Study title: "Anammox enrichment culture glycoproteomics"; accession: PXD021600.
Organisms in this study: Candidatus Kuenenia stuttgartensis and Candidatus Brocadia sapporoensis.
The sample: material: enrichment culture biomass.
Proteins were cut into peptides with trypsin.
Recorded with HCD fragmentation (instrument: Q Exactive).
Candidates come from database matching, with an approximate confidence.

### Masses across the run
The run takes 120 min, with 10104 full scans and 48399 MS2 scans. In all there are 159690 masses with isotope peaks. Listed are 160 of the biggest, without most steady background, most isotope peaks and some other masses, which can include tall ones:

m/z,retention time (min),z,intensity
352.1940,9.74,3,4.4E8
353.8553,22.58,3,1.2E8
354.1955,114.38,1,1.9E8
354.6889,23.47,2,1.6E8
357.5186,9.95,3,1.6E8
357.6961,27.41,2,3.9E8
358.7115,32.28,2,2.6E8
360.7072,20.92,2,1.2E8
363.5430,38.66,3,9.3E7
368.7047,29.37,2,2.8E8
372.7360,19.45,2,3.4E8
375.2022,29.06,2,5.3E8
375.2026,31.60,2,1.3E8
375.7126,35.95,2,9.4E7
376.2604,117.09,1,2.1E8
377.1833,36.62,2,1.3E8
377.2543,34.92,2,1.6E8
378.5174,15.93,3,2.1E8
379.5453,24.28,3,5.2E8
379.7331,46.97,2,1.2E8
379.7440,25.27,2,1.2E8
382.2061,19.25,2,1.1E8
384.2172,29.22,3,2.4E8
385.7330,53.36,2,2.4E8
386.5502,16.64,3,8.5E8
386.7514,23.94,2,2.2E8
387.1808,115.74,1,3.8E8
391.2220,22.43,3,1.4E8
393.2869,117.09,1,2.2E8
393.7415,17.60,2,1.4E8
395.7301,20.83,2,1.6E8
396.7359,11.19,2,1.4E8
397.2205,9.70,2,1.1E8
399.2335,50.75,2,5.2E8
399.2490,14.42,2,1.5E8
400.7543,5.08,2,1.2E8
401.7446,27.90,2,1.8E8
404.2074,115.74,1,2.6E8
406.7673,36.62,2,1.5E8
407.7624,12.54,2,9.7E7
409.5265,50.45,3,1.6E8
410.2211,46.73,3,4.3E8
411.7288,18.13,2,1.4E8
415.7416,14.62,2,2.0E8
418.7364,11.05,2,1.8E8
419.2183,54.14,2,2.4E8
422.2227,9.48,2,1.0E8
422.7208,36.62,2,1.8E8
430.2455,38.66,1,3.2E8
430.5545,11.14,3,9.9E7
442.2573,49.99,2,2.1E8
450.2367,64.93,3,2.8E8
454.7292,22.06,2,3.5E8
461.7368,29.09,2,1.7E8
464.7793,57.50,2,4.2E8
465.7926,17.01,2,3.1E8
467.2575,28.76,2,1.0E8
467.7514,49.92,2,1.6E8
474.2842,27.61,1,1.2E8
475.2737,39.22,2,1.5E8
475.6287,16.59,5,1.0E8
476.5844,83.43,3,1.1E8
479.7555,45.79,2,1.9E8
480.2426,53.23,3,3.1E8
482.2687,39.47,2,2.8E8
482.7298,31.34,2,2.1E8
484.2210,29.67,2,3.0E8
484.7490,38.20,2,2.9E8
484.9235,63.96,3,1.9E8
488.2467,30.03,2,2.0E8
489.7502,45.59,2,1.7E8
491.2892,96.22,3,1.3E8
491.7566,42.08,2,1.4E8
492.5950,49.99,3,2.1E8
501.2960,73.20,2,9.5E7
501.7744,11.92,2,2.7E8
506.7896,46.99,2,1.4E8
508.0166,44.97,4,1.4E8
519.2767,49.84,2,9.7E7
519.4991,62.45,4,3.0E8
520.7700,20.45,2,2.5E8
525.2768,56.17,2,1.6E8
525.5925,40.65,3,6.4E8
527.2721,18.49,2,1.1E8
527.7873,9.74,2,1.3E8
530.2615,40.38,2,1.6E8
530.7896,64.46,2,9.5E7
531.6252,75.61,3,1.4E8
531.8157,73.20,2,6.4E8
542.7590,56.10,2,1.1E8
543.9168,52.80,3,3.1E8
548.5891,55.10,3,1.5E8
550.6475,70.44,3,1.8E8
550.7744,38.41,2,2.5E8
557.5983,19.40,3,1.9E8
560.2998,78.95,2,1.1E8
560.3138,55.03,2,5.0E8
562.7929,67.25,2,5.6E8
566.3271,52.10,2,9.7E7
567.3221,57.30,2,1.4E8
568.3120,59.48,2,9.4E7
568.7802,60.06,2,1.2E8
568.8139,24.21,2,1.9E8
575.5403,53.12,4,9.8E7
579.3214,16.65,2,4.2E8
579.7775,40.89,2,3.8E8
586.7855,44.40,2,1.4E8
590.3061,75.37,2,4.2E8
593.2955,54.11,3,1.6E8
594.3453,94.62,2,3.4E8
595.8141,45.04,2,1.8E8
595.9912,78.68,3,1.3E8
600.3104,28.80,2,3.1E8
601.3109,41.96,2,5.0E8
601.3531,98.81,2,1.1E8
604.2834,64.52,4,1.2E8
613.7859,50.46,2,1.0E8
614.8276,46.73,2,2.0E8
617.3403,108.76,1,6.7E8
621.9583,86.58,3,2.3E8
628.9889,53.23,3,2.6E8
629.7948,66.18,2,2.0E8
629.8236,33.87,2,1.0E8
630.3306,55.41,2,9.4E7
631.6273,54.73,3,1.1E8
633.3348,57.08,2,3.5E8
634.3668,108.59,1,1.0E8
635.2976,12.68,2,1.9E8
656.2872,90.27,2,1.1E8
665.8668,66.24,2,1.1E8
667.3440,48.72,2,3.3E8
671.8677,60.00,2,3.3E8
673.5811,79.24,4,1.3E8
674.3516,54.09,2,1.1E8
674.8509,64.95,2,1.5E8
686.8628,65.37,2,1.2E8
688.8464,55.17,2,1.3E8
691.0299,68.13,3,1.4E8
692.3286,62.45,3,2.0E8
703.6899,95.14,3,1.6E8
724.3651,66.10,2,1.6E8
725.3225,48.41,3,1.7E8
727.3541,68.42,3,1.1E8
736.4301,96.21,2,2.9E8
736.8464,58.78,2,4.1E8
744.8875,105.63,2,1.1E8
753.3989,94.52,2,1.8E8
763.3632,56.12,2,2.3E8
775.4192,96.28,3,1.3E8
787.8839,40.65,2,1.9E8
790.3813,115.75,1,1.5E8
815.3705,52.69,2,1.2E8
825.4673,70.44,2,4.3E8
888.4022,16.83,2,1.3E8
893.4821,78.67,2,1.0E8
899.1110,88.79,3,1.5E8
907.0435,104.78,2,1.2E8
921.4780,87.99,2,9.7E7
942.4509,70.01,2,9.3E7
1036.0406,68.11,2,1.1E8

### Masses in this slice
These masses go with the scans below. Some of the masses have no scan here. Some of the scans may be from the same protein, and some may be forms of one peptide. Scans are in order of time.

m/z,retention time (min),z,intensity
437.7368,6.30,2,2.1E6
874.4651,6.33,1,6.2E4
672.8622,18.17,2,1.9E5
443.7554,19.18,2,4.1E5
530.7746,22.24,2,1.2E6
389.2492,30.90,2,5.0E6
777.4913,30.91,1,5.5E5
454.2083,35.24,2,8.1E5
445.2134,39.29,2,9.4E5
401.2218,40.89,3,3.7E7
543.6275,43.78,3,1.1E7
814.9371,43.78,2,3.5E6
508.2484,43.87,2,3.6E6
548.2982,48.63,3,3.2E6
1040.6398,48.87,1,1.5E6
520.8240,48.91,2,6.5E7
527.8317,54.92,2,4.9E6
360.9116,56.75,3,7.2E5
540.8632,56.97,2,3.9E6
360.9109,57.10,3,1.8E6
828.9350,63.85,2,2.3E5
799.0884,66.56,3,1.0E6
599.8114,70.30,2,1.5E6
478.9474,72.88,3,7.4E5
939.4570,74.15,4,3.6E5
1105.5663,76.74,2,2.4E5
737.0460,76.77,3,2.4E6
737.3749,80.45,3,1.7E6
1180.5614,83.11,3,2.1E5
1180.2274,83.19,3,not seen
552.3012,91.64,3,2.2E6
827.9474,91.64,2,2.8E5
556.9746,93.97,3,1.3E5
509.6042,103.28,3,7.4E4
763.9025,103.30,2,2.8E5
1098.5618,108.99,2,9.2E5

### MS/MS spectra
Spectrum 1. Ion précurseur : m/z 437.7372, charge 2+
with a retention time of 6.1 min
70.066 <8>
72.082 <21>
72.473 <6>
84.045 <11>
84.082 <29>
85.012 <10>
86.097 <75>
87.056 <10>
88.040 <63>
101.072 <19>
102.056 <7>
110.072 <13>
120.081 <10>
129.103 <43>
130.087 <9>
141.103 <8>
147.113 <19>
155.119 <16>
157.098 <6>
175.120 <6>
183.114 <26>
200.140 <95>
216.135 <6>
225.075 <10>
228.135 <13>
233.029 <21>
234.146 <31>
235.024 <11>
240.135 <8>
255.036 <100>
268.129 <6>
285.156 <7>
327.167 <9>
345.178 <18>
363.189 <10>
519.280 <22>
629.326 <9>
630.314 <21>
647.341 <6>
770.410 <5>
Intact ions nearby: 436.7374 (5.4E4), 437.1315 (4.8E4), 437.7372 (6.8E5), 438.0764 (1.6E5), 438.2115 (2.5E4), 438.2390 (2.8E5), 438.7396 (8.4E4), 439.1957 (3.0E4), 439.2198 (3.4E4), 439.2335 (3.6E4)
Fragment annotation: y1 +K = 147.113, y2 +S = 234.146, y3 +E = 363.189, y5 +GV = 519.280, y6 +Q = 647.341, b2 +NL = 228.135, y1-H2O = 129.103, y1-NH3 = 130.087, y2-H2O = 216.135, y3-H2O = 345.178, y6-H2O = 629.326, y6-NH3 = 630.314, a1 = 87.056, a2 = 200.140, internal GV = 157.098, internal QGV = 285.156, Imm-V = 72.082, Imm-E-H2O = 84.045, Imm-K-NH3 = 84.082, Imm-L/I = 86.097, Imm-Q = 101.072, Imm-E = 102.056
Sequence: NLQGVESK
Certainty: near certain, 99%

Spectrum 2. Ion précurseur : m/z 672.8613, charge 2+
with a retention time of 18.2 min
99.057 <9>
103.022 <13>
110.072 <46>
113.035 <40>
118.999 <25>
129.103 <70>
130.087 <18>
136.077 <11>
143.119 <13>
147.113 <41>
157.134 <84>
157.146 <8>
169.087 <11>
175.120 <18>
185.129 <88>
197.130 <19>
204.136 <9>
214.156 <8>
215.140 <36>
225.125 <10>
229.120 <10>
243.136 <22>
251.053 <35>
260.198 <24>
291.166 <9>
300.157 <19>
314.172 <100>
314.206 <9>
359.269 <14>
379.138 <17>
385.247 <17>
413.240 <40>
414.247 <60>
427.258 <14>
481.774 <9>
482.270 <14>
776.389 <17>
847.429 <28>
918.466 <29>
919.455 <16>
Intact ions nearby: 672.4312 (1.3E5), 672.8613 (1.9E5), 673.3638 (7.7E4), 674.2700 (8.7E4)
Fragment annotation: y1 +K = 147.113, y2 +G = 204.136, y3 +S = 291.166, y8 = 776.389, y9 +A = 847.429, y10 +A = 918.466, b2 +AI = 185.129, b3 +E = 314.172, b4 +L = 427.258, y1-H2O = 129.103, y1-NH3 = 130.087, a2 = 157.134, internal IE-CO = 215.140, internal IE-H2O = 225.125, internal IE = 243.136
Sequence: AIELAAGNKDASGK
Certainty: near certain, 99%

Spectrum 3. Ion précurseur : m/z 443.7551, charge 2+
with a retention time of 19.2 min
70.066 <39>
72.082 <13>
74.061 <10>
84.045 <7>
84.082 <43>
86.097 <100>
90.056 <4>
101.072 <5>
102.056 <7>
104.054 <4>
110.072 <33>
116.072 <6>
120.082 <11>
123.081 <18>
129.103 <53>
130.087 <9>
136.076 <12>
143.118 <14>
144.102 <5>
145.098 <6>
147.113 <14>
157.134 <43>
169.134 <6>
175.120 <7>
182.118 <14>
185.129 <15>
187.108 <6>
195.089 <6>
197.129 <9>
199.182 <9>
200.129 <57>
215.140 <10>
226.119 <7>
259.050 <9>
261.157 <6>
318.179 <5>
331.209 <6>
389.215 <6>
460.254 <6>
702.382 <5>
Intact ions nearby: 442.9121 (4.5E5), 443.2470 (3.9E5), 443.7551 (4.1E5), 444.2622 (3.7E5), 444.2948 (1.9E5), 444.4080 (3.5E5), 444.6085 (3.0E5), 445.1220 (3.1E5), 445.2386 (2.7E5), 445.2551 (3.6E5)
Compared with scan 2, this peptide measures about 458.21 Da lighter. Recurring here: that scan's b2 and y1. Moved by the same mass: that scan's y8 to 318.179 (y3 here), y9 to 389.215 (y4 here), y10 to 460.254 (y5 here).
Fragment annotation: y1 +K = 147.113, y2 +N = 261.157, y3 +G = 318.179, y4 +A = 389.215, y5 +A = 460.254, y7 +EL = 702.382, b2 +AI = 185.129, y1-H2O = 129.103, y1-NH3 = 130.087, a2 = 157.134, Imm-E-H2O = 84.045, Imm-K-NH3 = 84.082, Imm-L/I = 86.097, Imm-E = 102.056
Sequence: AIELAAGNK
Certainty: near certain, 99%

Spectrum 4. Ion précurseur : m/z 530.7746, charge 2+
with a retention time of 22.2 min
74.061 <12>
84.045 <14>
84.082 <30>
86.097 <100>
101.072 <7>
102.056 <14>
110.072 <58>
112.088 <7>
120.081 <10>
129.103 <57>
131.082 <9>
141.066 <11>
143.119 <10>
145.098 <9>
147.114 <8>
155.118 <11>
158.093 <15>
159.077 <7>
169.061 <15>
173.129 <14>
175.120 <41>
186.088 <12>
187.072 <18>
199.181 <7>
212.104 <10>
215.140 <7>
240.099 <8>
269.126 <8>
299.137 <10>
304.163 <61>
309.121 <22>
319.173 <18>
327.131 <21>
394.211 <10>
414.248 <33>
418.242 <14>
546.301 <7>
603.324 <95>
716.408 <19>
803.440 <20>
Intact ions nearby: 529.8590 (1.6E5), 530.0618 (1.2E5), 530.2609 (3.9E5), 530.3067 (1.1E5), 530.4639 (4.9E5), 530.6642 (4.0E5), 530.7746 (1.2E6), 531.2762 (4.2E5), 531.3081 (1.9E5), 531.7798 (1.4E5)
Fragment annotation: y1 +R = 175.120, y3 +GS = 319.173, y4 +V = 418.242, y5 +Q = 546.301, y6 +G = 603.324, y7 +I = 716.408, y8 +S = 803.440, b2 +EG = 187.072, y1-NH3 = 158.093, b2-H2O = 169.061, b3-H2O = 240.099, b4-H2O = 327.131, a1 = 102.056, a2 = 159.077, internal GQ = 186.088, Imm-E-H2O = 84.045, Imm-L/I = 86.097, Imm-Q = 101.072, Imm-R-NH3 = 112.088
Sequence: EGASIGQVGSR
Certainty: near certain, 99%

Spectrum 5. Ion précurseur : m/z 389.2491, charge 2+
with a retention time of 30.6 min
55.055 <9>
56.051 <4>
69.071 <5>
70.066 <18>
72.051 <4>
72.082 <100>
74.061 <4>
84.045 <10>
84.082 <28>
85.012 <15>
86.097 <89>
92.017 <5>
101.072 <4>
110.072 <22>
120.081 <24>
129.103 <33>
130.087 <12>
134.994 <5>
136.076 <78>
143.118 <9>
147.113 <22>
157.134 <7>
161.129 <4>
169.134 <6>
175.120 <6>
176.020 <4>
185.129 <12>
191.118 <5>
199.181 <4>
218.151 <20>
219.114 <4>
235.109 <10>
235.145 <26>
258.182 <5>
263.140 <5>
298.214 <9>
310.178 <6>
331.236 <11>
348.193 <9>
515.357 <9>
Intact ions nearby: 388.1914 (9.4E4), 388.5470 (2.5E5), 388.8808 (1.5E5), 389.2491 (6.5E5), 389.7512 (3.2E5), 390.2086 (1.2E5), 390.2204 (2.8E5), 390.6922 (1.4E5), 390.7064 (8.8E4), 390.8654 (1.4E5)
Fragment annotation: y1 +K = 147.113, y2 +A = 218.151, y3 +I = 331.236, y5 +AI = 515.357, y5++ = 258.182, b2 +VY = 263.140, y1-H2O = 129.103, y1-NH3 = 130.087, a2 = 235.145, internal AI-CO = 157.134, internal AI = 185.129, internal YA = 235.109, internal AII = 298.214, internal YAI = 348.193, Imm-V = 72.082, Imm-K-NH3 = 84.082, Imm-L/I = 86.097, Imm-Y = 136.076
Sequence: VYAIIAK
Certainty: very likely, 90%

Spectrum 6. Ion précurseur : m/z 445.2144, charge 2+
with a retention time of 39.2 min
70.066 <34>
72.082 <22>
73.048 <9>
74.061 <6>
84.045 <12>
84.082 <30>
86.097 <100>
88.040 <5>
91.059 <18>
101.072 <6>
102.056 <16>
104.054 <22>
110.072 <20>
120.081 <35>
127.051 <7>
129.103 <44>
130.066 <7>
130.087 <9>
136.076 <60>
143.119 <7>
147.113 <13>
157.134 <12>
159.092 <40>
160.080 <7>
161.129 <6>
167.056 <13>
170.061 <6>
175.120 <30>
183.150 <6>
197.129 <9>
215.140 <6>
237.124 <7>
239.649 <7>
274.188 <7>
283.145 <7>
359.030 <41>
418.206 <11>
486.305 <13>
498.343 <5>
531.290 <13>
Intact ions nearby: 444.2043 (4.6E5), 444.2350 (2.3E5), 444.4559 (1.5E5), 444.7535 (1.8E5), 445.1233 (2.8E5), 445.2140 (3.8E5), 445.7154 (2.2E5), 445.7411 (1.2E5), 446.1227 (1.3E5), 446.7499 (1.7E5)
Fragment annotation: y1 +R = 175.120, y3 +QD = 418.206, y4 +L = 531.290, Imm-Q-NH3 = 84.045, Imm-L/I = 86.097, Imm-D = 88.040, Imm-Q = 101.072, Imm-W = 159.092
Sequence: GDWLQDR
Certainty: very likely, 90%

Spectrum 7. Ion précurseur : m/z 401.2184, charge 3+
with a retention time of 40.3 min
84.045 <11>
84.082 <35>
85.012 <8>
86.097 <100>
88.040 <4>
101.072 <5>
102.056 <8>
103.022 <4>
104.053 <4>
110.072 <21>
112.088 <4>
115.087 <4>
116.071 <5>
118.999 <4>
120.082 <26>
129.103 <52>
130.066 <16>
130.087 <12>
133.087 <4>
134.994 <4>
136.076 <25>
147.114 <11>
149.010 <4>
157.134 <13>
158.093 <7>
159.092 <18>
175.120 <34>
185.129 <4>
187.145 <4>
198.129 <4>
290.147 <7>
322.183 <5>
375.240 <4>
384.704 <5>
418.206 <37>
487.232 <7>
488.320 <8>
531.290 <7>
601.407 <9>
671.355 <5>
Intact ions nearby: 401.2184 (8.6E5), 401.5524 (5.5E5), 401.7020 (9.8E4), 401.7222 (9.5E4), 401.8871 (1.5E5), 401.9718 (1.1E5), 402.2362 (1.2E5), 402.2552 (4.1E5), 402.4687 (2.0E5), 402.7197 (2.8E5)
Against scan 6, the neutral mass is about 312.22 Da heavier. The peaks in common include that scan's y1, y3 and y4.
Fragment annotation: y1 +R = 175.120, y2 +D = 290.147, y3 +Q = 418.206, y4 +L = 531.290, b2 +AL = 185.129, b6 = 671.355, y1-NH3 = 158.093, a2 = 157.134, internal KGDW = 487.232, Imm-Q-NH3 = 84.045, Imm-K-NH3 = 84.082, Imm-L/I = 86.097, Imm-D = 88.040, Imm-Q = 101.072, Imm-R-NH3 = 112.088, Imm-W = 159.092
Sequence: ALKGDWLQDR
Certainty: near certain, 99%

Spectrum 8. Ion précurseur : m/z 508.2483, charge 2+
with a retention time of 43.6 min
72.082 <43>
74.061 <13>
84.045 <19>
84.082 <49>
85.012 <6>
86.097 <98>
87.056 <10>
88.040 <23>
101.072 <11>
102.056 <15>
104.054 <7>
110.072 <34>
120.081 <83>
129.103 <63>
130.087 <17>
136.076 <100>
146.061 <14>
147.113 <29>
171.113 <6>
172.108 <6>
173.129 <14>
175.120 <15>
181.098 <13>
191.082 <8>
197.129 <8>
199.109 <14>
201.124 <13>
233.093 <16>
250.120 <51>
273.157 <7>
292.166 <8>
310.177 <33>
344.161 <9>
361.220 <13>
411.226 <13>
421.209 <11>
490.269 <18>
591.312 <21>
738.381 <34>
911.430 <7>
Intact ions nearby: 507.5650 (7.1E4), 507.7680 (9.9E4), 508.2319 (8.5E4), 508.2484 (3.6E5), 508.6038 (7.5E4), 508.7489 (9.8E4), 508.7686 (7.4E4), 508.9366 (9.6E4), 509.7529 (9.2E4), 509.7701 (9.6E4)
Fragment annotation: y3 +ATR[Methyl] = 361.220, y4 +E = 490.269, y5 +T = 591.312, y6 +F = 738.381, y1-NH3 = 172.108, y2-NH3 = 273.157, a1 = 87.056, a2 = 250.120, Imm-T = 74.061, Imm-E-H2O = 84.045, Imm-E = 102.056, Imm-F = 120.081, Imm-Y = 136.076
Sequence: NYFTEATR[Methyl]
Certainty: toss-up, 60%
Runners-up: NYFTE[Methyl]ATR, long shot, 5%; anything else, long shot, 35%

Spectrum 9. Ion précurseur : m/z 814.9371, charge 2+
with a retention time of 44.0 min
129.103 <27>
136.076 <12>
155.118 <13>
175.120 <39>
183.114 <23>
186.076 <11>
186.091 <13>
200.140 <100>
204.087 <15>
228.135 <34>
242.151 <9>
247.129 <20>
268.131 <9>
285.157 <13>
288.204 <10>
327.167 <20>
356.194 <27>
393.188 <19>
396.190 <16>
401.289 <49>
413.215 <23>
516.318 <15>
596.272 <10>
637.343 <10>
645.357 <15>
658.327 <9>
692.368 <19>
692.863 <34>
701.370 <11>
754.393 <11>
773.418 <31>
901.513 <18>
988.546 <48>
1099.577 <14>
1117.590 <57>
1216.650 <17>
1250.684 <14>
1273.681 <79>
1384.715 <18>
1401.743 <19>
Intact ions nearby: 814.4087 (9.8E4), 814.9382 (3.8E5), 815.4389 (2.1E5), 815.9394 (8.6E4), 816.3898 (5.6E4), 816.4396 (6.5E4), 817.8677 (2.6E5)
Against scan 1, the neutral mass is about 754.40 Da heavier. Recurring here: that scan's b2. Moved by the same mass: that scan's y1 to 901.513 (y7 here), y2 to 988.546 (y8 here), y3 to 1117.590 (y9 here), y5 to 1273.681 (y11 here), y6 to 1401.743 (y12 here).
Fragment annotation: y1 +R = 175.120, y2 +I = 288.204, y3 +L = 401.289, y4 +D = 516.318, y5 +E = 645.357, y6 +Q = 773.418, y7 +K = 901.513, y8 +S = 988.546, y9 +E = 1117.590, y10 +V = 1216.650, y11 +G = 1273.681, y11++ = 637.343, y12 +Q = 1401.743, y12++ = 701.370, b2 +NL = 228.135, b3 +Q = 356.194, b4 +G = 413.215, y9-H2O = 1099.577, y12-NH3 = 1384.715, y12-H2O++ = 692.368, y12-NH3++ = 692.863, b4-NH3 = 396.190, a2 = 200.140, internal LQ = 242.151, internal QGV = 285.157
Sequence: NLQGVESKQEDLIR
Certainty: near certain, 99%

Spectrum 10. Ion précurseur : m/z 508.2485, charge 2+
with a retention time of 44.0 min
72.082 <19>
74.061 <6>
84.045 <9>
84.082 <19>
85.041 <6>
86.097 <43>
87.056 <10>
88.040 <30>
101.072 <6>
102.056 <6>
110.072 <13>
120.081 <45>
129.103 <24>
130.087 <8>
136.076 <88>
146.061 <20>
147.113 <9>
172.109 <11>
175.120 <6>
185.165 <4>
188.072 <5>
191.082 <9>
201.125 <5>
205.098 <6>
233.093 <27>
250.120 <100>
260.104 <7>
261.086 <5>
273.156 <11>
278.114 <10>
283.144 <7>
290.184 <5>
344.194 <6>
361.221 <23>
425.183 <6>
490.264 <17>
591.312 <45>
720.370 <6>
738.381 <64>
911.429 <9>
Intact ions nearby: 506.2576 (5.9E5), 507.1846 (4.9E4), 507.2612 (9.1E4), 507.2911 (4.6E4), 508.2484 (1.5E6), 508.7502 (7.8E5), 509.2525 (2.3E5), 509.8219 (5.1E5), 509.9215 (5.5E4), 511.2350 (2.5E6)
Fragment annotation: y2 +TR[Methyl] = 290.184, y3 +A = 361.221, y4 +E = 490.264, y5 +T = 591.312, y6 +F = 738.381, b2 +NY = 278.114, b3 +F = 425.183, y1-NH3 = 172.109, y2-NH3 = 273.156, y3-NH3 = 344.194, y6-H2O = 720.370, b2-H2O = 260.104, b2-NH3 = 261.086, a1 = 87.056, a2 = 250.120, Imm-T = 74.061, Imm-E-H2O = 84.045, Imm-E = 102.056, Imm-F = 120.081, Imm-Y = 136.076
Sequence: NYFTEATR[Methyl]
Certainty: likely, 80%
Runners-up: anything else, long shot, 20%

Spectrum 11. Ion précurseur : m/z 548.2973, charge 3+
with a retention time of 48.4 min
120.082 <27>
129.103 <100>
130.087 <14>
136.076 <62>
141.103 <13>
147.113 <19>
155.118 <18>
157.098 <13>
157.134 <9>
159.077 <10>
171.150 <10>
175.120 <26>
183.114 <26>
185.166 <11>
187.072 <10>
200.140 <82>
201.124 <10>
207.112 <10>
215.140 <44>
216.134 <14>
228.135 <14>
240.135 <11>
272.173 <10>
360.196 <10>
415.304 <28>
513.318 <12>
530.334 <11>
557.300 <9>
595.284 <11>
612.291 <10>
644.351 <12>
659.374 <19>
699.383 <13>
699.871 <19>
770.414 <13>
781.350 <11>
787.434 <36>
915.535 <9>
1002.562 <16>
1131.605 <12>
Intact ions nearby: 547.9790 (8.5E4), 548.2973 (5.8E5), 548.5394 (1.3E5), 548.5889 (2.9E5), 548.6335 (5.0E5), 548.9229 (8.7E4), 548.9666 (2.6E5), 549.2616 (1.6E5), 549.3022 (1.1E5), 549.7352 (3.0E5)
Fragment annotation: y1 +R = 175.120, y4 +D[Methyl]LI = 530.334, y5 +E = 659.374, y6 +Q = 787.434, y7 +K = 915.535, y8 +S = 1002.562, y9 +E = 1131.605, y11++ +GV = 644.351, b2 +NL = 228.135, y6-NH3 = 770.414, y9-H2O++ = 557.300, y12-H2O++ = 699.383, y12-NH3++ = 699.871, a2 = 200.140
Sequence: NLQGVESKQED[Methyl]LIR
Certainty: toss-up, 40%
Runners-up: NLQGVESKQEDLIR[Methyl], long shot, 15%; anything else, toss-up, 45%

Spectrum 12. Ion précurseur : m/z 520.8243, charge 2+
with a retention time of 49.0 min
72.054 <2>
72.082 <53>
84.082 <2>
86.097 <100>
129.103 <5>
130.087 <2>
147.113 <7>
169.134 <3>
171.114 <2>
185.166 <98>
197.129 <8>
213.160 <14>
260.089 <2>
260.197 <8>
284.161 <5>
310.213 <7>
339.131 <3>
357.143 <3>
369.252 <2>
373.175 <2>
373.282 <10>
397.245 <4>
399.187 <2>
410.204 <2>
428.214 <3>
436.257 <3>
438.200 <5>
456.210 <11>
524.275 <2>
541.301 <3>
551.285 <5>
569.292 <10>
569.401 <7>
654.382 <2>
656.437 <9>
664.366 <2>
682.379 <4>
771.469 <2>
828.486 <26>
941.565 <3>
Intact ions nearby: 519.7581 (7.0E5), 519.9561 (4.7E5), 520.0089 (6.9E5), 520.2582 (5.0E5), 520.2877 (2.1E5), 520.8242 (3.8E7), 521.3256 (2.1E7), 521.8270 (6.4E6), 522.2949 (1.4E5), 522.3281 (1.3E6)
Fragment annotation: y1 +K = 147.113, y2 +L = 260.197, y3 +I = 373.282, y5 +PV = 569.401, y6 +S = 656.437, y7 +D = 771.469, y8 +G = 828.486, y9 +I = 941.565, b2 +VI = 213.160, b6 = 569.292, y1-H2O = 129.103, y1-NH3 = 130.087, b6-H2O = 551.285, a2 = 185.166, a6 = 541.301, internal PV-CO = 169.134, internal IG = 171.114, internal PV = 197.129, internal GDS = 260.089, internal SPV = 284.161, internal PVI = 310.213, internal GDSP = 357.143, internal IGDS = 373.175, internal SPVI = 397.245, internal DSPV = 399.187, Imm-V = 72.082, Imm-K-NH3 = 84.082, Imm-L/I = 86.097
Sequence: VIGDSPVILK
Certainty: near certain, 99%

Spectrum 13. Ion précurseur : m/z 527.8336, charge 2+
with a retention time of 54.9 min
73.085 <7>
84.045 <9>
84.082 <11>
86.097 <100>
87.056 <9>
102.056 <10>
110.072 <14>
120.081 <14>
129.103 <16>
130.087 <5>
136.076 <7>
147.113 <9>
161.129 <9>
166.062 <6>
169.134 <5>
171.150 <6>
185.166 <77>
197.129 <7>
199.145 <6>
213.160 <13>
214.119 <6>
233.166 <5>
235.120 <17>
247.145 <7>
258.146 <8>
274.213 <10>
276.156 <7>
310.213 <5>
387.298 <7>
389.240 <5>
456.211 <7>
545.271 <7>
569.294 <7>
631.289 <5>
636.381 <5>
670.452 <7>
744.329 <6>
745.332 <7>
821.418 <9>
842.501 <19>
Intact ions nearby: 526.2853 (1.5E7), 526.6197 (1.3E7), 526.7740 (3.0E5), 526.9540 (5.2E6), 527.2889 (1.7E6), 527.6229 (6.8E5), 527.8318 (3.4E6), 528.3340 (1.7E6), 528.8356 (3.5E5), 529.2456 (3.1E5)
Fragment annotation: none
Sequence: no peptide assigned

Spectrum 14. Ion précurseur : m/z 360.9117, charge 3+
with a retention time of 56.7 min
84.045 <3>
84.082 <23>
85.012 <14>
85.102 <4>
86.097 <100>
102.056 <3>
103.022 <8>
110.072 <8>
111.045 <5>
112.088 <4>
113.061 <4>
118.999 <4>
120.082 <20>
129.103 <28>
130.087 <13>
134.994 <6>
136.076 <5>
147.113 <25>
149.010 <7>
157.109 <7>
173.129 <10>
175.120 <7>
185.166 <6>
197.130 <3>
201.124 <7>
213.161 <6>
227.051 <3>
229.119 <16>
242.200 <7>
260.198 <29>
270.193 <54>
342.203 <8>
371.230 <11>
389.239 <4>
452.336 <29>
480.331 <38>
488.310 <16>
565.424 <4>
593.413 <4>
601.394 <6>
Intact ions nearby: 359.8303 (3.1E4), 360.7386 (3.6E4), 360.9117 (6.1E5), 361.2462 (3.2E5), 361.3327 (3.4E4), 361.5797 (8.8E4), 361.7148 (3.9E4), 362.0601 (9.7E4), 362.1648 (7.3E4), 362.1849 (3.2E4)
Fragment annotation: y1 +K = 147.113, y2 +L = 260.198, y3 +E = 389.239, y4 +V = 488.310, y5 +I = 601.394, b2 +RL = 270.193, b4 +PL = 480.331, b5 +I = 593.413, y1-H2O = 129.103, y1-NH3 = 130.087, y3-H2O = 371.230, b3-H2O++ = 175.120, a2 = 242.200, a4 = 452.336, a5 = 565.424, internal IV-CO = 185.166, internal VE-CO = 201.124, internal IV = 213.161, internal VE = 229.119, internal IVE = 342.203, Imm-E-H2O = 84.045, Imm-K-NH3 = 84.082, Imm-L/I = 86.097, Imm-E = 102.056, Imm-R-NH3 = 112.088
Sequence: RLPLIVELK
Certainty: near certain, 99%

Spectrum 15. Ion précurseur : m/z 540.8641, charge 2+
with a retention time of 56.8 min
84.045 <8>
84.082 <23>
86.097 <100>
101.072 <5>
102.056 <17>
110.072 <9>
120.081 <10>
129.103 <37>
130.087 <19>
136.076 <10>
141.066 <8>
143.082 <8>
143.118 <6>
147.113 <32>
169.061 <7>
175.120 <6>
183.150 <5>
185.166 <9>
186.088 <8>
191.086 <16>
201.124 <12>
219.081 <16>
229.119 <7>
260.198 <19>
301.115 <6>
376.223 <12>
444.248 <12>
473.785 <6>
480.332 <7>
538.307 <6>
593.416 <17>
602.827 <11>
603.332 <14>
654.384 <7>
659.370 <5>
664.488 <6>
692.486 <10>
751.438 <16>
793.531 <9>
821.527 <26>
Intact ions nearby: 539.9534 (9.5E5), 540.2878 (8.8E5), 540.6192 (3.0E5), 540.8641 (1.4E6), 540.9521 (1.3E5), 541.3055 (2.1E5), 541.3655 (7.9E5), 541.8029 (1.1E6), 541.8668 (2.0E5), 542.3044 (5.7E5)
Same neutral mass as scan 14, at another charge and at about the same time. Recurring here: that scan's b4, b5, y1 and y2.
Fragment annotation: y1 +K = 147.113, y2 +L = 260.198, b4 = 480.332, b5 +I = 593.416, b6 +V = 692.486, b7 +E = 821.527, y1-H2O = 129.103, y1-NH3 = 130.087, a6 = 664.488, a7 = 793.531, internal VE-CO = 201.124, internal VE = 229.119, Imm-E-H2O = 84.045, Imm-K-NH3 = 84.082, Imm-L/I = 86.097, Imm-E = 102.056
Sequence: RLPLIVELK
Certainty: near certain, 99%

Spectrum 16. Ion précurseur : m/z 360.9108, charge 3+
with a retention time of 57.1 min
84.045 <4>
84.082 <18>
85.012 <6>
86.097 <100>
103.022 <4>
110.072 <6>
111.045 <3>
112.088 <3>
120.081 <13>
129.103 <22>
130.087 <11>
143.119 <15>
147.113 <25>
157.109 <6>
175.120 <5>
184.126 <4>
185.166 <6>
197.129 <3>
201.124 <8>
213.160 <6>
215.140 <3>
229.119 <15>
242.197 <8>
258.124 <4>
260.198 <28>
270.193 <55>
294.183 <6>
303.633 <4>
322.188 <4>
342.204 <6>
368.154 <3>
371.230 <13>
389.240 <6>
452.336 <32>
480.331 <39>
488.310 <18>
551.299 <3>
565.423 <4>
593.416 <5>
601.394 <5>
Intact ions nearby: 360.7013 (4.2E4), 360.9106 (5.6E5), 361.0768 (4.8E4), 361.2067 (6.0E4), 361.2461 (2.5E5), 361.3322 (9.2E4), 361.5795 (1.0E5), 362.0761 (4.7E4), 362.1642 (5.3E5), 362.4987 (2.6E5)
The same precursor as scan 14 and at about the same time. The peaks in common include that scan's b2, b4, b5, y1, y2, y3, y4 and y5.
Fragment annotation: y1 +K = 147.113, y2 +L = 260.198, y3 +E = 389.240, y4 +V = 488.310, y5 +I = 601.394, b2 +RL = 270.193, b3++ +P = 184.126, b4 +L = 480.331, b5 +I = 593.416, y1-H2O = 129.103, y1-NH3 = 130.087, y3-H2O = 371.230, b3-H2O++ = 175.120, a2 = 242.197, a4 = 452.336, a5 = 565.423, internal IV-CO = 185.166, internal VE-CO = 201.124, internal IV = 213.160, internal VE = 229.119, internal IVE = 342.204, Imm-E-H2O = 84.045, Imm-K-NH3 = 84.082, Imm-L/I = 86.097, Imm-R-NH3 = 112.088
Sequence: RLPLIVELK
Certainty: near certain, 99%

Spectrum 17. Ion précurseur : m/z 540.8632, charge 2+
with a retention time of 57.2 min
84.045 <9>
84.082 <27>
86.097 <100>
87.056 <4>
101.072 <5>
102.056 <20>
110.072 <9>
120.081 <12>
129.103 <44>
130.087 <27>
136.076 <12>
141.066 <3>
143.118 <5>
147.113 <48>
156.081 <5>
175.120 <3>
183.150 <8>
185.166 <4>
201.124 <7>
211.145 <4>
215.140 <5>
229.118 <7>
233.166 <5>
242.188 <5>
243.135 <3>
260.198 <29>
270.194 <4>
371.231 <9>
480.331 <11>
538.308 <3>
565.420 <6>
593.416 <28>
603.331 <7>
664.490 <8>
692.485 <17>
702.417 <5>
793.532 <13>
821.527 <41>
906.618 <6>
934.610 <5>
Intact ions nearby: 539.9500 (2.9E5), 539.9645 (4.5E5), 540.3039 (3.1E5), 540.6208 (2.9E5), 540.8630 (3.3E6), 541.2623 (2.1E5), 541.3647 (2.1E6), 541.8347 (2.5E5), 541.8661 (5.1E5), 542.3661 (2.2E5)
Same neutral mass as scan 16, at another charge and at about the same time. Shared peaks include scan 16's b2, b4, b5, y1 and y2.
Fragment annotation: y1 +K = 147.113, y2 +L = 260.198, b2 +RL = 270.194, b4 +PL = 480.331, b5 +I = 593.416, b6 +V = 692.485, b7 +E = 821.527, b8 +L = 934.610, y1-H2O = 129.103, y1-NH3 = 130.087, y2-H2O = 242.188, y3-H2O = 371.231, a5 = 565.420, a6 = 664.490, a7 = 793.532, a8 = 906.618, internal LP-CO = 183.150, internal VE-CO = 201.124, internal LP = 211.145, internal EL-CO = 215.140, internal VE = 229.118, internal EL = 243.135, Imm-E-H2O = 84.045, Imm-K-NH3 = 84.082, Imm-L/I = 86.097, Imm-E = 102.056
Sequence: RLPLIVELK
Certainty: near certain, 99%

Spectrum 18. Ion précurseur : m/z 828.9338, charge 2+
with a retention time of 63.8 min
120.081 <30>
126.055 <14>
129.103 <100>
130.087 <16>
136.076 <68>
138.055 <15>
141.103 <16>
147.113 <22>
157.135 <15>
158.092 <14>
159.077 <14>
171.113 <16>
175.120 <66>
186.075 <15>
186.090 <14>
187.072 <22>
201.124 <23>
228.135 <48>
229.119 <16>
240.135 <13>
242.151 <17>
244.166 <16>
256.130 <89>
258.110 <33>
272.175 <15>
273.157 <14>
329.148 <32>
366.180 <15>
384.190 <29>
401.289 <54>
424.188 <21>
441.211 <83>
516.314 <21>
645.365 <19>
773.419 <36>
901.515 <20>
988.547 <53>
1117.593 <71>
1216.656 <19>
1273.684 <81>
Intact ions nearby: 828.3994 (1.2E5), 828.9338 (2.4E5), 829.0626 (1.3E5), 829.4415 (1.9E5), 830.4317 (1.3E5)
Against scan 9, the neutral mass is about 27.99 Da heavier. The peaks in common include scan 9's y4, y5, y6, y7, y8, y9, y10 and y11. Moved by the same mass: that scan's b2 to 256.130, b3 to 384.190, b4 to 441.211.
Fragment annotation: y1 +R = 175.120, y3 +LI = 401.289, y4 +D = 516.314, y5 +E = 645.365, y6 +Q = 773.419, y7 +K = 901.515, y8 +S = 988.547, y9 +E = 1117.593, y10 +V = 1216.656, y11 +G = 1273.684, b2 +[Formyl]-NL = 256.130, b3 +Q = 384.190, b4 +G = 441.211, y1-NH3 = 158.092, b3-H2O = 366.180, b4-NH3 = 424.188, a2 = 228.135, internal QG = 186.090, internal VE-CO = 201.124, internal VE = 229.119, internal LQ = 242.151, internal QE = 258.110
Sequence: [Formyl]-NLQGVESKQEDLIR
Certainty: likely, 80%
Runners-up: anything else, long shot, 20%

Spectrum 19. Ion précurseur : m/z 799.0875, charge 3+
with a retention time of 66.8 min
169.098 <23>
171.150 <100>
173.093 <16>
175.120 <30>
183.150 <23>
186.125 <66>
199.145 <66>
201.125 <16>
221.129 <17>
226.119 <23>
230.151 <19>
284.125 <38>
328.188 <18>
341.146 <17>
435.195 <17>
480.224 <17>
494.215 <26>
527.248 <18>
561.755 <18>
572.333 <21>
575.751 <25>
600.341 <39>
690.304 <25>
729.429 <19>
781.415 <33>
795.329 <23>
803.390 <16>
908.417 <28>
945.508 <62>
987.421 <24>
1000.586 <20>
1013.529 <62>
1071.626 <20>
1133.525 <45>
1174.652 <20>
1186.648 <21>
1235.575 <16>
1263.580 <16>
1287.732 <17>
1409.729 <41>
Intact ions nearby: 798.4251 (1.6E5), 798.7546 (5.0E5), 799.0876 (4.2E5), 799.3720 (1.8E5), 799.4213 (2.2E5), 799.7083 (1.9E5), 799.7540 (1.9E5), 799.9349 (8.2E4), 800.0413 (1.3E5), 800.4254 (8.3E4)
Fragment annotation: y6 = 690.304, y7 +I = 803.390, y9 +PL = 1013.529, y13 = 1409.729, b2 +GK = 186.125, b2-NH3 = 169.098, internal PAD = 284.125
Sequence: GKTFVSEVHPADIPLINENGEK selected as M+1
Certainty: toss-up, 60%
Runners-up: anything else, toss-up, 40%

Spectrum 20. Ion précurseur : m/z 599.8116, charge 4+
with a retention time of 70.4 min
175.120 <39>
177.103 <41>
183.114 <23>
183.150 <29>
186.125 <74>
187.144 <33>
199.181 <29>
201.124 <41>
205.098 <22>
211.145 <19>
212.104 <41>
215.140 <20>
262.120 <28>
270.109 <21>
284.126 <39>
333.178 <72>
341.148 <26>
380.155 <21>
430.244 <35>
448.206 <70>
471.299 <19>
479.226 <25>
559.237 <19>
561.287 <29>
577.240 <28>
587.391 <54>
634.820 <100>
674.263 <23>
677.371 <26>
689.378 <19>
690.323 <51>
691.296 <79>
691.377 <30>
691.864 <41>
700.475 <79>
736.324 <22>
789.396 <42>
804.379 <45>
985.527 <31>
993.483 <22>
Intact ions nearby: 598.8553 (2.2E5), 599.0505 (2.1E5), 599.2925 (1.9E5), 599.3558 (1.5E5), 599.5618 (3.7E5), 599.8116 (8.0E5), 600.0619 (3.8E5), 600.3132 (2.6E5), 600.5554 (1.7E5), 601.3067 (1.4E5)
Fragment annotation: none
Sequence: no peptide assigned

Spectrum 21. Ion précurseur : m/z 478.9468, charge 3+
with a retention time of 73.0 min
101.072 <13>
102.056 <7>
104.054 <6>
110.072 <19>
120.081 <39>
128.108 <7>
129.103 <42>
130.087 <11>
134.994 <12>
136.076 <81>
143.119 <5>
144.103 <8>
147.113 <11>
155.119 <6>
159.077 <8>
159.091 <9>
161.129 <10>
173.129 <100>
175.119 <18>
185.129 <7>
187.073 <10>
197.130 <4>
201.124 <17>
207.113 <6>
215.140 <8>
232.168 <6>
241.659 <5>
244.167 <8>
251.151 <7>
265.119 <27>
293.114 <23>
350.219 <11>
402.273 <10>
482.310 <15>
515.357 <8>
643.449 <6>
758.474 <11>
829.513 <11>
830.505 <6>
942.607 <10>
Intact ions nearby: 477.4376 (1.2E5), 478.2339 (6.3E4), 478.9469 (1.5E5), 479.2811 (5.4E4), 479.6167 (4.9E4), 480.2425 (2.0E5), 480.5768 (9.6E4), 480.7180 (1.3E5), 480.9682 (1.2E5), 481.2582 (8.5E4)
Fragment annotation: none
Sequence: not identified

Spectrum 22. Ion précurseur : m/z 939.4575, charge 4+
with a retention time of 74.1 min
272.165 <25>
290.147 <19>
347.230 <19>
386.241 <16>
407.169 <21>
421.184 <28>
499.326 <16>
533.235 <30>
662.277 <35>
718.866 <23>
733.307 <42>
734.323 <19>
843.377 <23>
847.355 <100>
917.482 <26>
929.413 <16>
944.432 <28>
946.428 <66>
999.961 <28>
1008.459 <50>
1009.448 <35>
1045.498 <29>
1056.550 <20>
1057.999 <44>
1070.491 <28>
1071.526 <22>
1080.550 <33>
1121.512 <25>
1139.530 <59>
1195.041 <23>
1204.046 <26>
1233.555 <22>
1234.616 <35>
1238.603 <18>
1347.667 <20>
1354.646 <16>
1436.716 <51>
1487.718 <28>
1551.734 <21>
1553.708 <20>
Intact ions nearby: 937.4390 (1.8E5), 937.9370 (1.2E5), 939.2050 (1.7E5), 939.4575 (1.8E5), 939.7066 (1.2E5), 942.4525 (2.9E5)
Fragment annotation: y2 +DR = 290.147, y4 +NE = 533.235, y5 +E = 662.277, y6 +A = 733.307, y7 +N = 847.355, y8 +V = 946.428, y9 +V = 1045.498, y16++ = 944.432, y17++ +Q = 1008.459, y18++ +V = 1057.999, y19++ +Y = 1139.530, b4 = 386.241, b5 +I = 499.326, b12 = 1234.616, b24++ = 1354.646, y8-NH3 = 929.413, y14-NH3++ = 843.377, y17-NH3++ = 999.961, y20-NH3++ = 1195.041
Sequence: SKGIIGENNTGYLQYVQANRENEEVVNAENEDR selected as M+2
Certainty: near certain, 98%

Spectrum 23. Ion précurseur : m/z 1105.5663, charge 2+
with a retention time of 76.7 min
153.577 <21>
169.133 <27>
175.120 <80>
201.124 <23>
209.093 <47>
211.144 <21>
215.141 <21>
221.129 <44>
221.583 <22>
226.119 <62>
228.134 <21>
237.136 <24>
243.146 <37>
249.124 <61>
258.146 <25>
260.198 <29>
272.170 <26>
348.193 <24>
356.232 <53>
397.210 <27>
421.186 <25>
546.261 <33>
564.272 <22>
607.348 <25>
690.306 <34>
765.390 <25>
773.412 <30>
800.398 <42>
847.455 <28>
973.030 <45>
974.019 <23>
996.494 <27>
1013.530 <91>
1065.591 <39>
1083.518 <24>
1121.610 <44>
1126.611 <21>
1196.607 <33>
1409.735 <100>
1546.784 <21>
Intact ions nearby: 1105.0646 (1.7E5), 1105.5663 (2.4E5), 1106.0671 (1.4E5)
Fragment annotation: y6 = 690.306, y9 +PLI = 1013.530, y10 +I = 1126.611, y13 +PAD = 1409.735, y14 +H = 1546.784, b2 +TF = 249.124, b3 +V = 348.193, b5 +SE = 564.272, b7 +VH = 800.398, b10 +PAD = 1083.518, b11 +I = 1196.607, y2-H2O = 258.146, y9-NH3 = 996.494, y14-NH3++ = 765.390, b5-H2O = 546.261, a2 = 221.129, internal IP = 211.144, internal IN = 228.134, internal VH = 237.136, internal PADI = 397.210, internal HPAD = 421.186, internal PADIPL = 607.348
Sequence: TFVSEVHPADIPLINENGEK selected as M+1
Certainty: very likely, 90%

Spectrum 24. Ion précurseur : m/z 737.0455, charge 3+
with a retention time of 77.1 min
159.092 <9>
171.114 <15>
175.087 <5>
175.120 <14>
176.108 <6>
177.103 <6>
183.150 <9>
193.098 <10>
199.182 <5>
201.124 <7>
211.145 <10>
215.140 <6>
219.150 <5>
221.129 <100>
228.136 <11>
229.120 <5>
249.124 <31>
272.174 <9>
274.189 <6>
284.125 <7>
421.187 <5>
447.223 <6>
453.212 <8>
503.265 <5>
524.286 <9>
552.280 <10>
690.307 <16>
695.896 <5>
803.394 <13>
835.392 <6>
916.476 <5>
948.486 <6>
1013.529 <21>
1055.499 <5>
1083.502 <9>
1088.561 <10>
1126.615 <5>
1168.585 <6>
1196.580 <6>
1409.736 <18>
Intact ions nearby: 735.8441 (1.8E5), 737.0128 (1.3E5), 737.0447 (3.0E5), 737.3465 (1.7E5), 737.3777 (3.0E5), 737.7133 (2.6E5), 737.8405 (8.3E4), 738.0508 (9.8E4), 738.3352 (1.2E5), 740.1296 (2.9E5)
Fragment annotation: y4 = 447.223, y6 +NE = 690.307, y7 +I = 803.394, y8 +L = 916.476, y9 +P = 1013.529, y10 +I = 1126.615, y13 +PAD = 1409.736, b2 +TF = 249.124, a2 = 221.129, internal IP-CO = 183.150, internal EV-CO = 201.124, internal IP = 211.145, internal IN = 228.136, internal EV = 229.120, internal PAD = 284.125, internal HPAD = 421.187, internal SEVH = 453.212
Sequence: TFVSEVHPADIPLINENGEK
Certainty: very likely, 90%

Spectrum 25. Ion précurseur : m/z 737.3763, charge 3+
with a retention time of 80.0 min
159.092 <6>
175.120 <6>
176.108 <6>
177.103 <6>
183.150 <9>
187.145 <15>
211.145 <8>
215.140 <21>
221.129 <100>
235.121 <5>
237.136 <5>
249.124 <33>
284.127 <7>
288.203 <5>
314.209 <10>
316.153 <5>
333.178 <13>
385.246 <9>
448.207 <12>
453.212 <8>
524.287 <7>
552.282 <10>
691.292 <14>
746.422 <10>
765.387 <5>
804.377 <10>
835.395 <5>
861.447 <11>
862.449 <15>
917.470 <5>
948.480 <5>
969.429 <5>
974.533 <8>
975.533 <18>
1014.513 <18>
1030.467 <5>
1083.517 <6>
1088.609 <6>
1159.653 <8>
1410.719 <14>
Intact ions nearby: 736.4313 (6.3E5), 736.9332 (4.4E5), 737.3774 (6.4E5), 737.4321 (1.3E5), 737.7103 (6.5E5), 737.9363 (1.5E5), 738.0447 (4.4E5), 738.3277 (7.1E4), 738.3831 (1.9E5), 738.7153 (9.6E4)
Against scan 24, the neutral mass is about 0.99 Da heavier. Recurring here: scan 24's b2. Moved by the same mass: that scan's y4 to 448.207, y6 to 691.292, y7 to 804.377, y8 to 917.470, y9 to 1014.513.
Fragment annotation: y3 +GEK = 333.178, y4 +N[Deamidated] = 448.207, y6 +NE = 691.292, y7 +I = 804.377, y8 +L = 917.470, y9 +P = 1014.513, y13 = 1410.719, b2 +TF = 249.124, b10 = 1083.517, y3-NH3 = 316.153, y14-H2O++ = 765.387, a2 = 221.129, internal IP-CO = 183.150, internal IP = 211.145, internal HP = 235.121, internal VH = 237.136, internal PAD = 284.127, internal SEVH = 453.212
Sequence: TFVSEVHPADIPLINEN[Deamidated]GEK
Certainty: very likely, 90%

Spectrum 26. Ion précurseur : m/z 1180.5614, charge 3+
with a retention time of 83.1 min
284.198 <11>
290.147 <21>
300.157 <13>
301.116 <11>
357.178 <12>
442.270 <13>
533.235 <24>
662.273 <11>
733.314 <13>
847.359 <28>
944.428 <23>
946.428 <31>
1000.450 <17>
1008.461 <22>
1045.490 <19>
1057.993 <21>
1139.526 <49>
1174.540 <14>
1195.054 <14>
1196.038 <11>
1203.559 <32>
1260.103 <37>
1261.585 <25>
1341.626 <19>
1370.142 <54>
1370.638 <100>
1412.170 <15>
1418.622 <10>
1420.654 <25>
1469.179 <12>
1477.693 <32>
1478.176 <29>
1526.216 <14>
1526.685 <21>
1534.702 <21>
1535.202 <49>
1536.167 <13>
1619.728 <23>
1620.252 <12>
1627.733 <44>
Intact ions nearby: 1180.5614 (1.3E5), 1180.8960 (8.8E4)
Fragment annotation: y2 +DR = 290.147, y4 +NE = 533.235, y5 +E = 662.273, y6 +A = 733.314, y7 +N = 847.359, y8 +V = 946.428, y9 +V = 1045.490, y10 +E = 1174.540, y16++ = 944.428, y17++ +Q = 1008.461, y18++ +V = 1057.993, y19++ +Y = 1139.526, y20++ +Q = 1203.559, y21++ +L = 1260.103, y22++ +Y = 1341.626, y23++ +G = 1370.142, y24++ +T = 1420.654, y25++ +N = 1477.693, y26++ +N = 1534.702, y28++ +GE = 1627.733, b3 +GII = 284.198, y20-NH3++ = 1195.054, y24-NH3++ = 1412.170, y25-NH3++ = 1469.179, internal IGE = 300.157, internal GEN = 301.116, y23++ 13C = 1370.638, y26++ 13C = 1535.202
Sequence: GIIGENNTGYLQYVQANRENEEVVNAENEDR selected as M+2
Certainty: near certain, 98%

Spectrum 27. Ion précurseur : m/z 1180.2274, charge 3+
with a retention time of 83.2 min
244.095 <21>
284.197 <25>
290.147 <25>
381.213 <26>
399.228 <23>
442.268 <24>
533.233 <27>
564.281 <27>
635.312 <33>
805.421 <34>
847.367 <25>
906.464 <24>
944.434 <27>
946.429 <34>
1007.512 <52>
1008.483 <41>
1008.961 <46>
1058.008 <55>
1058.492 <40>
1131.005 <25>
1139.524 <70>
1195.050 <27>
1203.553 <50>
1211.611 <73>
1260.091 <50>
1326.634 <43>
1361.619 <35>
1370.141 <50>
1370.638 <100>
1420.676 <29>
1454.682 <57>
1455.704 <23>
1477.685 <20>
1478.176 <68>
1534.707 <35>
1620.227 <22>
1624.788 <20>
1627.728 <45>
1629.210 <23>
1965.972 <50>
Fragment annotation: y2 +DR = 290.147, y4 +NE = 533.233, y7 +NAE = 847.367, y8 +V = 946.429, y16++ = 944.434, y18++ +VQ = 1058.008, y19++ +Y = 1139.524, y20++ +Q = 1203.553, y21++ +L = 1260.091, y23++ +GY = 1370.141, y24++ +T = 1420.676, y25++ +N = 1477.685, y26++ +N = 1534.707, y28++ +GE = 1627.728, b3 +GII = 284.197, b29++ = 1624.788, y19-NH3++ = 1131.005, y20-NH3++ = 1195.050, y23-NH3++ = 1361.619, internal EN = 244.095, y23++ 13C = 1370.638, y25++ 13C = 1478.176
Sequence: GIIGENNTGYLQYVQANRENEEVVNAENEDR selected as M+1
Certainty: very likely, 90%

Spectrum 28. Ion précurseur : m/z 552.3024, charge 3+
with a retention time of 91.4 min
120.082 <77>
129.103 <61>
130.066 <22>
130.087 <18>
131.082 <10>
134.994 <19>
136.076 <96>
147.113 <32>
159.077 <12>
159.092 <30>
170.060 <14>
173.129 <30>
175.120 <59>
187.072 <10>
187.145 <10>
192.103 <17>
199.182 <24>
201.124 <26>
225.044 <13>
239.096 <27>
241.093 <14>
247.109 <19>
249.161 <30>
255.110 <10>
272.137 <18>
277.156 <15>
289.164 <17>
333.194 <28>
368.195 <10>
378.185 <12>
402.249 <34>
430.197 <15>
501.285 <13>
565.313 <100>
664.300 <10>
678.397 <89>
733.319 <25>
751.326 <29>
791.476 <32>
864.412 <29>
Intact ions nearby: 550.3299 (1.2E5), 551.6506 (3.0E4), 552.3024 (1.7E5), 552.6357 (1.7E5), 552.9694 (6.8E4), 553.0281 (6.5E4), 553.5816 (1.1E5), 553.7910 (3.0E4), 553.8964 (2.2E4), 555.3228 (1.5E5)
Fragment annotation: y1 +R = 175.120, y2 +N = 289.164, y3 +L = 402.249, y4 +Y = 565.313, y5 +L = 678.397, y6 +L = 791.476, b4 = 430.197, b6 +YA = 664.300, b7 +S = 751.326, b8 +I = 864.412, y2-NH3 = 272.137, b7-H2O = 733.319, internal AS-CO = 131.082, internal AS = 159.077, internal SI-CO = 173.129, internal DA = 187.072, internal SI = 201.124, internal LY-CO = 249.161, internal LY = 277.156, Imm-Y = 136.076
Sequence: KDADYASILLYLNR
Certainty: near certain, 99%

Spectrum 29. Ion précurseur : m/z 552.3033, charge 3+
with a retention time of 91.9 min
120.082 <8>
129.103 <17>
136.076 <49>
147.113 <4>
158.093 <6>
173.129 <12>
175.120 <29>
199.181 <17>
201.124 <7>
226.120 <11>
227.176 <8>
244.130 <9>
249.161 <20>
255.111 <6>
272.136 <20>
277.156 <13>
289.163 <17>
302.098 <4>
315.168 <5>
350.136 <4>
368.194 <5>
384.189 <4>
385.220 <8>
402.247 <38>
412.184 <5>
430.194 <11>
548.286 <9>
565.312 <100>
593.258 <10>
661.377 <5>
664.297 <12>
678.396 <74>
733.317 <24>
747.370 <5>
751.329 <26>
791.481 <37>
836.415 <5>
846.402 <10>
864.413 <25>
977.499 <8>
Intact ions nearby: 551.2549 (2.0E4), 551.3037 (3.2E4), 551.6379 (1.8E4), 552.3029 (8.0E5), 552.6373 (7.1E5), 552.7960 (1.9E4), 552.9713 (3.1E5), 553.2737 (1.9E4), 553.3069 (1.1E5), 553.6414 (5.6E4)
The same precursor as scan 28 and at about the same time. Shared peaks include that scan's b7, b8, y1, y2, y3, y4, y5 and y6.
Fragment annotation: y1 +R = 175.120, y2 +N = 289.163, y3 +L = 402.247, y4 +Y = 565.312, y5 +L = 678.396, y6 +L = 791.481, b2 +KD = 244.130, b3 +A = 315.168, b4 +D = 430.194, b5 +Y = 593.258, b6 +A = 664.297, b7 +S = 751.329, b8 +I = 864.413, b9 +L = 977.499, y1-NH3 = 158.093, y2-NH3 = 272.136, y3-NH3 = 385.220, y4-NH3 = 548.286, b2-H2O = 226.120, b4-H2O = 412.184, b7-H2O = 733.317, b8-H2O = 846.402, a8 = 836.415, internal SI-CO = 173.129, internal IL-CO = 199.181, internal SI = 201.124, internal IL = 227.176, internal LY-CO = 249.161, internal LY = 277.156, internal DAD = 302.098, internal ADY = 350.136, Imm-Y = 136.076
Sequence: KDADYASILLYLNR
Certainty: near certain, 99%

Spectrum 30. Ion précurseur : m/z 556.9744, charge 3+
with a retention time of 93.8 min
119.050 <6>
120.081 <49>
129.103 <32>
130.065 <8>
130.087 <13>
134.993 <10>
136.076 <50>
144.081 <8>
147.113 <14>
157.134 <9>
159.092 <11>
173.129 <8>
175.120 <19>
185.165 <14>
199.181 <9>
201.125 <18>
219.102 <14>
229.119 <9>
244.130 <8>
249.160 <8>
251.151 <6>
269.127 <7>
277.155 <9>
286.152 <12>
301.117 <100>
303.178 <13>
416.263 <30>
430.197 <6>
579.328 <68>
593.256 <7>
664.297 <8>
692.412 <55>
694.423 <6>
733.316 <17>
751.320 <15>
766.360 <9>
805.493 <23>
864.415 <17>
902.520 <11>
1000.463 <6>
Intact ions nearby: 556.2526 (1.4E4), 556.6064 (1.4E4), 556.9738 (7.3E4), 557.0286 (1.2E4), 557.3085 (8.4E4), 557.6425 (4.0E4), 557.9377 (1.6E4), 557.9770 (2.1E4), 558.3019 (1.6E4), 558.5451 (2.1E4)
Fragment annotation: y2 +NR[Methyl] = 303.178, y3 +L = 416.263, y4 +Y = 579.328, y5 +L = 692.412, y6 +L = 805.493, b2 +KD = 244.130, b4 +AD = 430.197, b5 +Y = 593.256, b6 +A = 664.297, b8 +SI = 864.415, y2-NH3 = 286.152, b7-H2O = 733.316, internal SI-CO = 173.129, internal SI = 201.125, internal LY-CO = 249.160, internal LY = 277.155, Imm-Y = 136.076
Sequence: KDADYASILLYLNR[Methyl]
Certainty: toss-up, 45%
Runners-up: anything else, toss-up, 55%

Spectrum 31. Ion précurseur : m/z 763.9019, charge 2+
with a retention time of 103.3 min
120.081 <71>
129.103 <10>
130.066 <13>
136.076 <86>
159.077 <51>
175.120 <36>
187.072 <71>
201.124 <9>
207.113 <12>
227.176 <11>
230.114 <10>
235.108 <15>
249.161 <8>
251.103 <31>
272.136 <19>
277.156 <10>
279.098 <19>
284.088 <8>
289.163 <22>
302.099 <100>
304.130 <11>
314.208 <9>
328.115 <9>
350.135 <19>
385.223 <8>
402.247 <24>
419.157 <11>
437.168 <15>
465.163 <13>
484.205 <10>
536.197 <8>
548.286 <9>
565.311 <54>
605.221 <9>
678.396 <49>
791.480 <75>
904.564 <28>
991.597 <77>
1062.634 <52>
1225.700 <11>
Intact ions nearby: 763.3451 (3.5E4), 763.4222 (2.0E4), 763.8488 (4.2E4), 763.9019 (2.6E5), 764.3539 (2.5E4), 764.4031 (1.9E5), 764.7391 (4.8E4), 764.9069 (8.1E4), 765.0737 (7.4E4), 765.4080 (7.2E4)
Compared with scan 28, the neutral mass is about 128.10 Da lighter. The peaks in common include scan 28's y1, y2, y3, y4, y5 and y6. Shifted by that mass: that scan's b4 to 302.099 (b3 here), b6 to 536.197 (b5 here).
Fragment annotation: y1 +R = 175.120, y2 +N = 289.163, y3 +L = 402.247, y4 +Y = 565.311, y5 +L = 678.396, y6 +L = 791.480, y7 +I = 904.564, y8 +S = 991.597, y9 +A = 1062.634, y10 +Y = 1225.700, b2 +DA = 187.072, b3 +D = 302.099, b4 +Y = 465.163, b5 +A = 536.197, y2-NH3 = 272.136, y3-NH3 = 385.223, y4-NH3 = 548.286, b3-H2O = 284.088, b6-H2O = 605.221, a2 = 159.077, a4 = 437.168, internal SI = 201.124, internal YA-CO = 207.113, internal IL = 227.176, internal YA = 235.108, internal LY-CO = 249.161, internal DY-CO = 251.103, internal LY = 277.156, internal DY = 279.098, internal SIL = 314.208, internal ADY = 350.135, Imm-Y = 136.076
Sequence: DADYASILLYLNR
Certainty: near certain, 99%

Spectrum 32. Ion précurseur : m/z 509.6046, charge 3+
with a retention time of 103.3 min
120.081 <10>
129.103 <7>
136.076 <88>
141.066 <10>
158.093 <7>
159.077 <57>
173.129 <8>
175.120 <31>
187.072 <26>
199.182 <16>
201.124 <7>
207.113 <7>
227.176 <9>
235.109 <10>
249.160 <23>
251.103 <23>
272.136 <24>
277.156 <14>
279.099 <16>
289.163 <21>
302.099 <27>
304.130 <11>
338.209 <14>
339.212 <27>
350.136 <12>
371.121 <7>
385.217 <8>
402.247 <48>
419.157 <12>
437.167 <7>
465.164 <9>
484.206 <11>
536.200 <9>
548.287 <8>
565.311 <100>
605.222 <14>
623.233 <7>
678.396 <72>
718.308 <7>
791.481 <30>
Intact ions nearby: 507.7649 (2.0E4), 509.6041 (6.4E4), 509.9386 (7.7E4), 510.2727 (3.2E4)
Same neutral mass as scan 31, in a different charge state and at about the same time. The peaks in common include scan 31's b4, b5, y1, y2, y3, y4, y5 and y6.
Fragment annotation: y1 +R = 175.120, y2 +N = 289.163, y3 +L = 402.247, y4 +Y = 565.311, y5 +L = 678.396, y6 +L = 791.481, b2 +DA = 187.072, b3 +D = 302.099, b4 +Y = 465.164, b5 +A = 536.200, b6 +S = 623.233, y1-NH3 = 158.093, y2-NH3 = 272.136, y3-NH3 = 385.217, y4-NH3 = 548.287, b6-H2O = 605.222, b7-H2O = 718.308, a2 = 159.077, a4 = 437.167, internal SI-CO = 173.129, internal IL-CO = 199.182, internal SI = 201.124, internal YA-CO = 207.113, internal IL = 227.176, internal YA = 235.109, internal LY-CO = 249.160, internal DY-CO = 251.103, internal LY = 277.156, internal DY = 279.099, internal ADY = 350.136, Imm-Y = 136.076
Sequence: DADYASILLYLNR
Certainty: near certain, 99%

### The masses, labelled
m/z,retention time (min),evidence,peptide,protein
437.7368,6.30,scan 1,NLQGVESK,Cache domain-containing protein (Q1Q1D0)
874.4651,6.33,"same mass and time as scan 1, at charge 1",NLQGVESK,Cache domain-containing protein (Q1Q1D0)
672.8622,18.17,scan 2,AIELAAGNKDASGK,spcE
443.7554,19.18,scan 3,AIELAAGNK,spcE
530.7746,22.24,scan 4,EGASIGQVGSR,DUF1318 domain-containing protein (A0A2C9CJF3)
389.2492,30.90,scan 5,VYAIIAK,DUF1318 domain-containing protein (A0A2C9CJF3)
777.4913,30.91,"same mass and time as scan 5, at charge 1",VYAIIAK,DUF1318 domain-containing protein (A0A2C9CJF3)
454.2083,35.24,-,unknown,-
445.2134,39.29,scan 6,GDWLQDR,DUF1318 domain-containing protein (A0A2C9CJF3)
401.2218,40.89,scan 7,ALKGDWLQDR,DUF1318 domain-containing protein (A0A2C9CJF3)
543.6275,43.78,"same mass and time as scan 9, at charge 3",NLQGVESKQEDLIR,Cache domain-containing protein (Q1Q1D0)
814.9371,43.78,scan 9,NLQGVESKQEDLIR,Cache domain-containing protein (Q1Q1D0)
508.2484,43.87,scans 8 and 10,NYFTEATR[Methyl] (uncertain),"Cache domain-containing protein (Q1Q1D0), if the peptide is right"
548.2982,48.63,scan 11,NLQGVESKQED[Methyl]LIR (only a guess),"Cache domain-containing protein (Q1Q1D0), if the peptide is right"
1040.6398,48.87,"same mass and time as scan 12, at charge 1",VIGDSPVILK,Cache domain-containing protein (Q1Q1D0)
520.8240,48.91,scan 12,VIGDSPVILK,Cache domain-containing protein (Q1Q1D0)
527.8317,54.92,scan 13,unknown,-
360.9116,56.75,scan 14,RLPLIVELK,DUF1318 domain-containing protein (A0A2C9CJF3)
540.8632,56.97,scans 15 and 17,RLPLIVELK,DUF1318 domain-containing protein (A0A2C9CJF3)
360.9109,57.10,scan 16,RLPLIVELK,DUF1318 domain-containing protein (A0A2C9CJF3)
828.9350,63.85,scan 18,[Formyl]-NLQGVESKQEDLIR (uncertain),"Cache domain-containing protein (Q1Q1D0), if the peptide is right"
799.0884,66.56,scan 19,GKTFVSEVHPADIPLINENGEK selected as M+1 (uncertain),"Cache domain-containing protein (Q1Q1D0), if the peptide is right"
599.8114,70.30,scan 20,unknown,-
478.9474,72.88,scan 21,unknown,-
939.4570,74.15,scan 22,SKGIIGENNTGYLQYVQANRENEEVVNAENEDR selected as M+2,DUF1318 domain-containing protein (A0A2C9CJF3)
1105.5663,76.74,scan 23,TFVSEVHPADIPLINENGEK selected as M+1,Cache domain-containing protein (Q1Q1D0)
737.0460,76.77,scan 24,TFVSEVHPADIPLINENGEK,Cache domain-containing protein (Q1Q1D0)
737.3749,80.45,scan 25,TFVSEVHPADIPLINEN[Deamidated]GEK,Cache domain-containing protein (Q1Q1D0)
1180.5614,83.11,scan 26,GIIGENNTGYLQYVQANRENEEVVNAENEDR selected as M+2,DUF1318 domain-containing protein (A0A2C9CJF3)
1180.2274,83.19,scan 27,GIIGENNTGYLQYVQANRENEEVVNAENEDR selected as M+1,DUF1318 domain-containing protein (A0A2C9CJF3)
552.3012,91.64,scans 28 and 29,KDADYASILLYLNR,Cache domain-containing protein (Q1Q1D0)
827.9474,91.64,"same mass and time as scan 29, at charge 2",KDADYASILLYLNR,Cache domain-containing protein (Q1Q1D0)
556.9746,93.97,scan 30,KDADYASILLYLNR[Methyl] (only a guess),"Cache domain-containing protein (Q1Q1D0), if the peptide is right"
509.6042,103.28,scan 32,DADYASILLYLNR,Cache domain-containing protein (Q1Q1D0)
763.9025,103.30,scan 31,DADYASILLYLNR,Cache domain-containing protein (Q1Q1D0)
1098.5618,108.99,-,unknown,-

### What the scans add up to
- Scans 1, 9, 12, 23, 24, 25, 28, 29, 31 and 32: 6 peptides of Cache domain-containing protein (kuste3052, Q1Q1D0, Kuenenia stuttgartiensis). These scans cover residues 47-60, 72-81, 88-101 and 147-166 of its 352 residues. Scans 8, 10, 11, 18, 19 and 30 may belong here too.
- Scans 2 and 3: 2 peptides of Putative dTDP-glucose 4,6-dehydratase (spcE, Q1Q652, Kuenenia stuttgartiensis). These scans cover residues 235-248 of its 316 residues.
- Scans 4, 5, 6, 7, 14, 15, 16, 17, 22, 26 and 27: 7 peptides of DUF1318 domain-containing protein (KsCSTR_46470, A0A2C9CJF3, Kuenenia stuttgartiensis). These scans cover residues 39-80, 83-89, 91-101 and 110-119 of its 126 residues.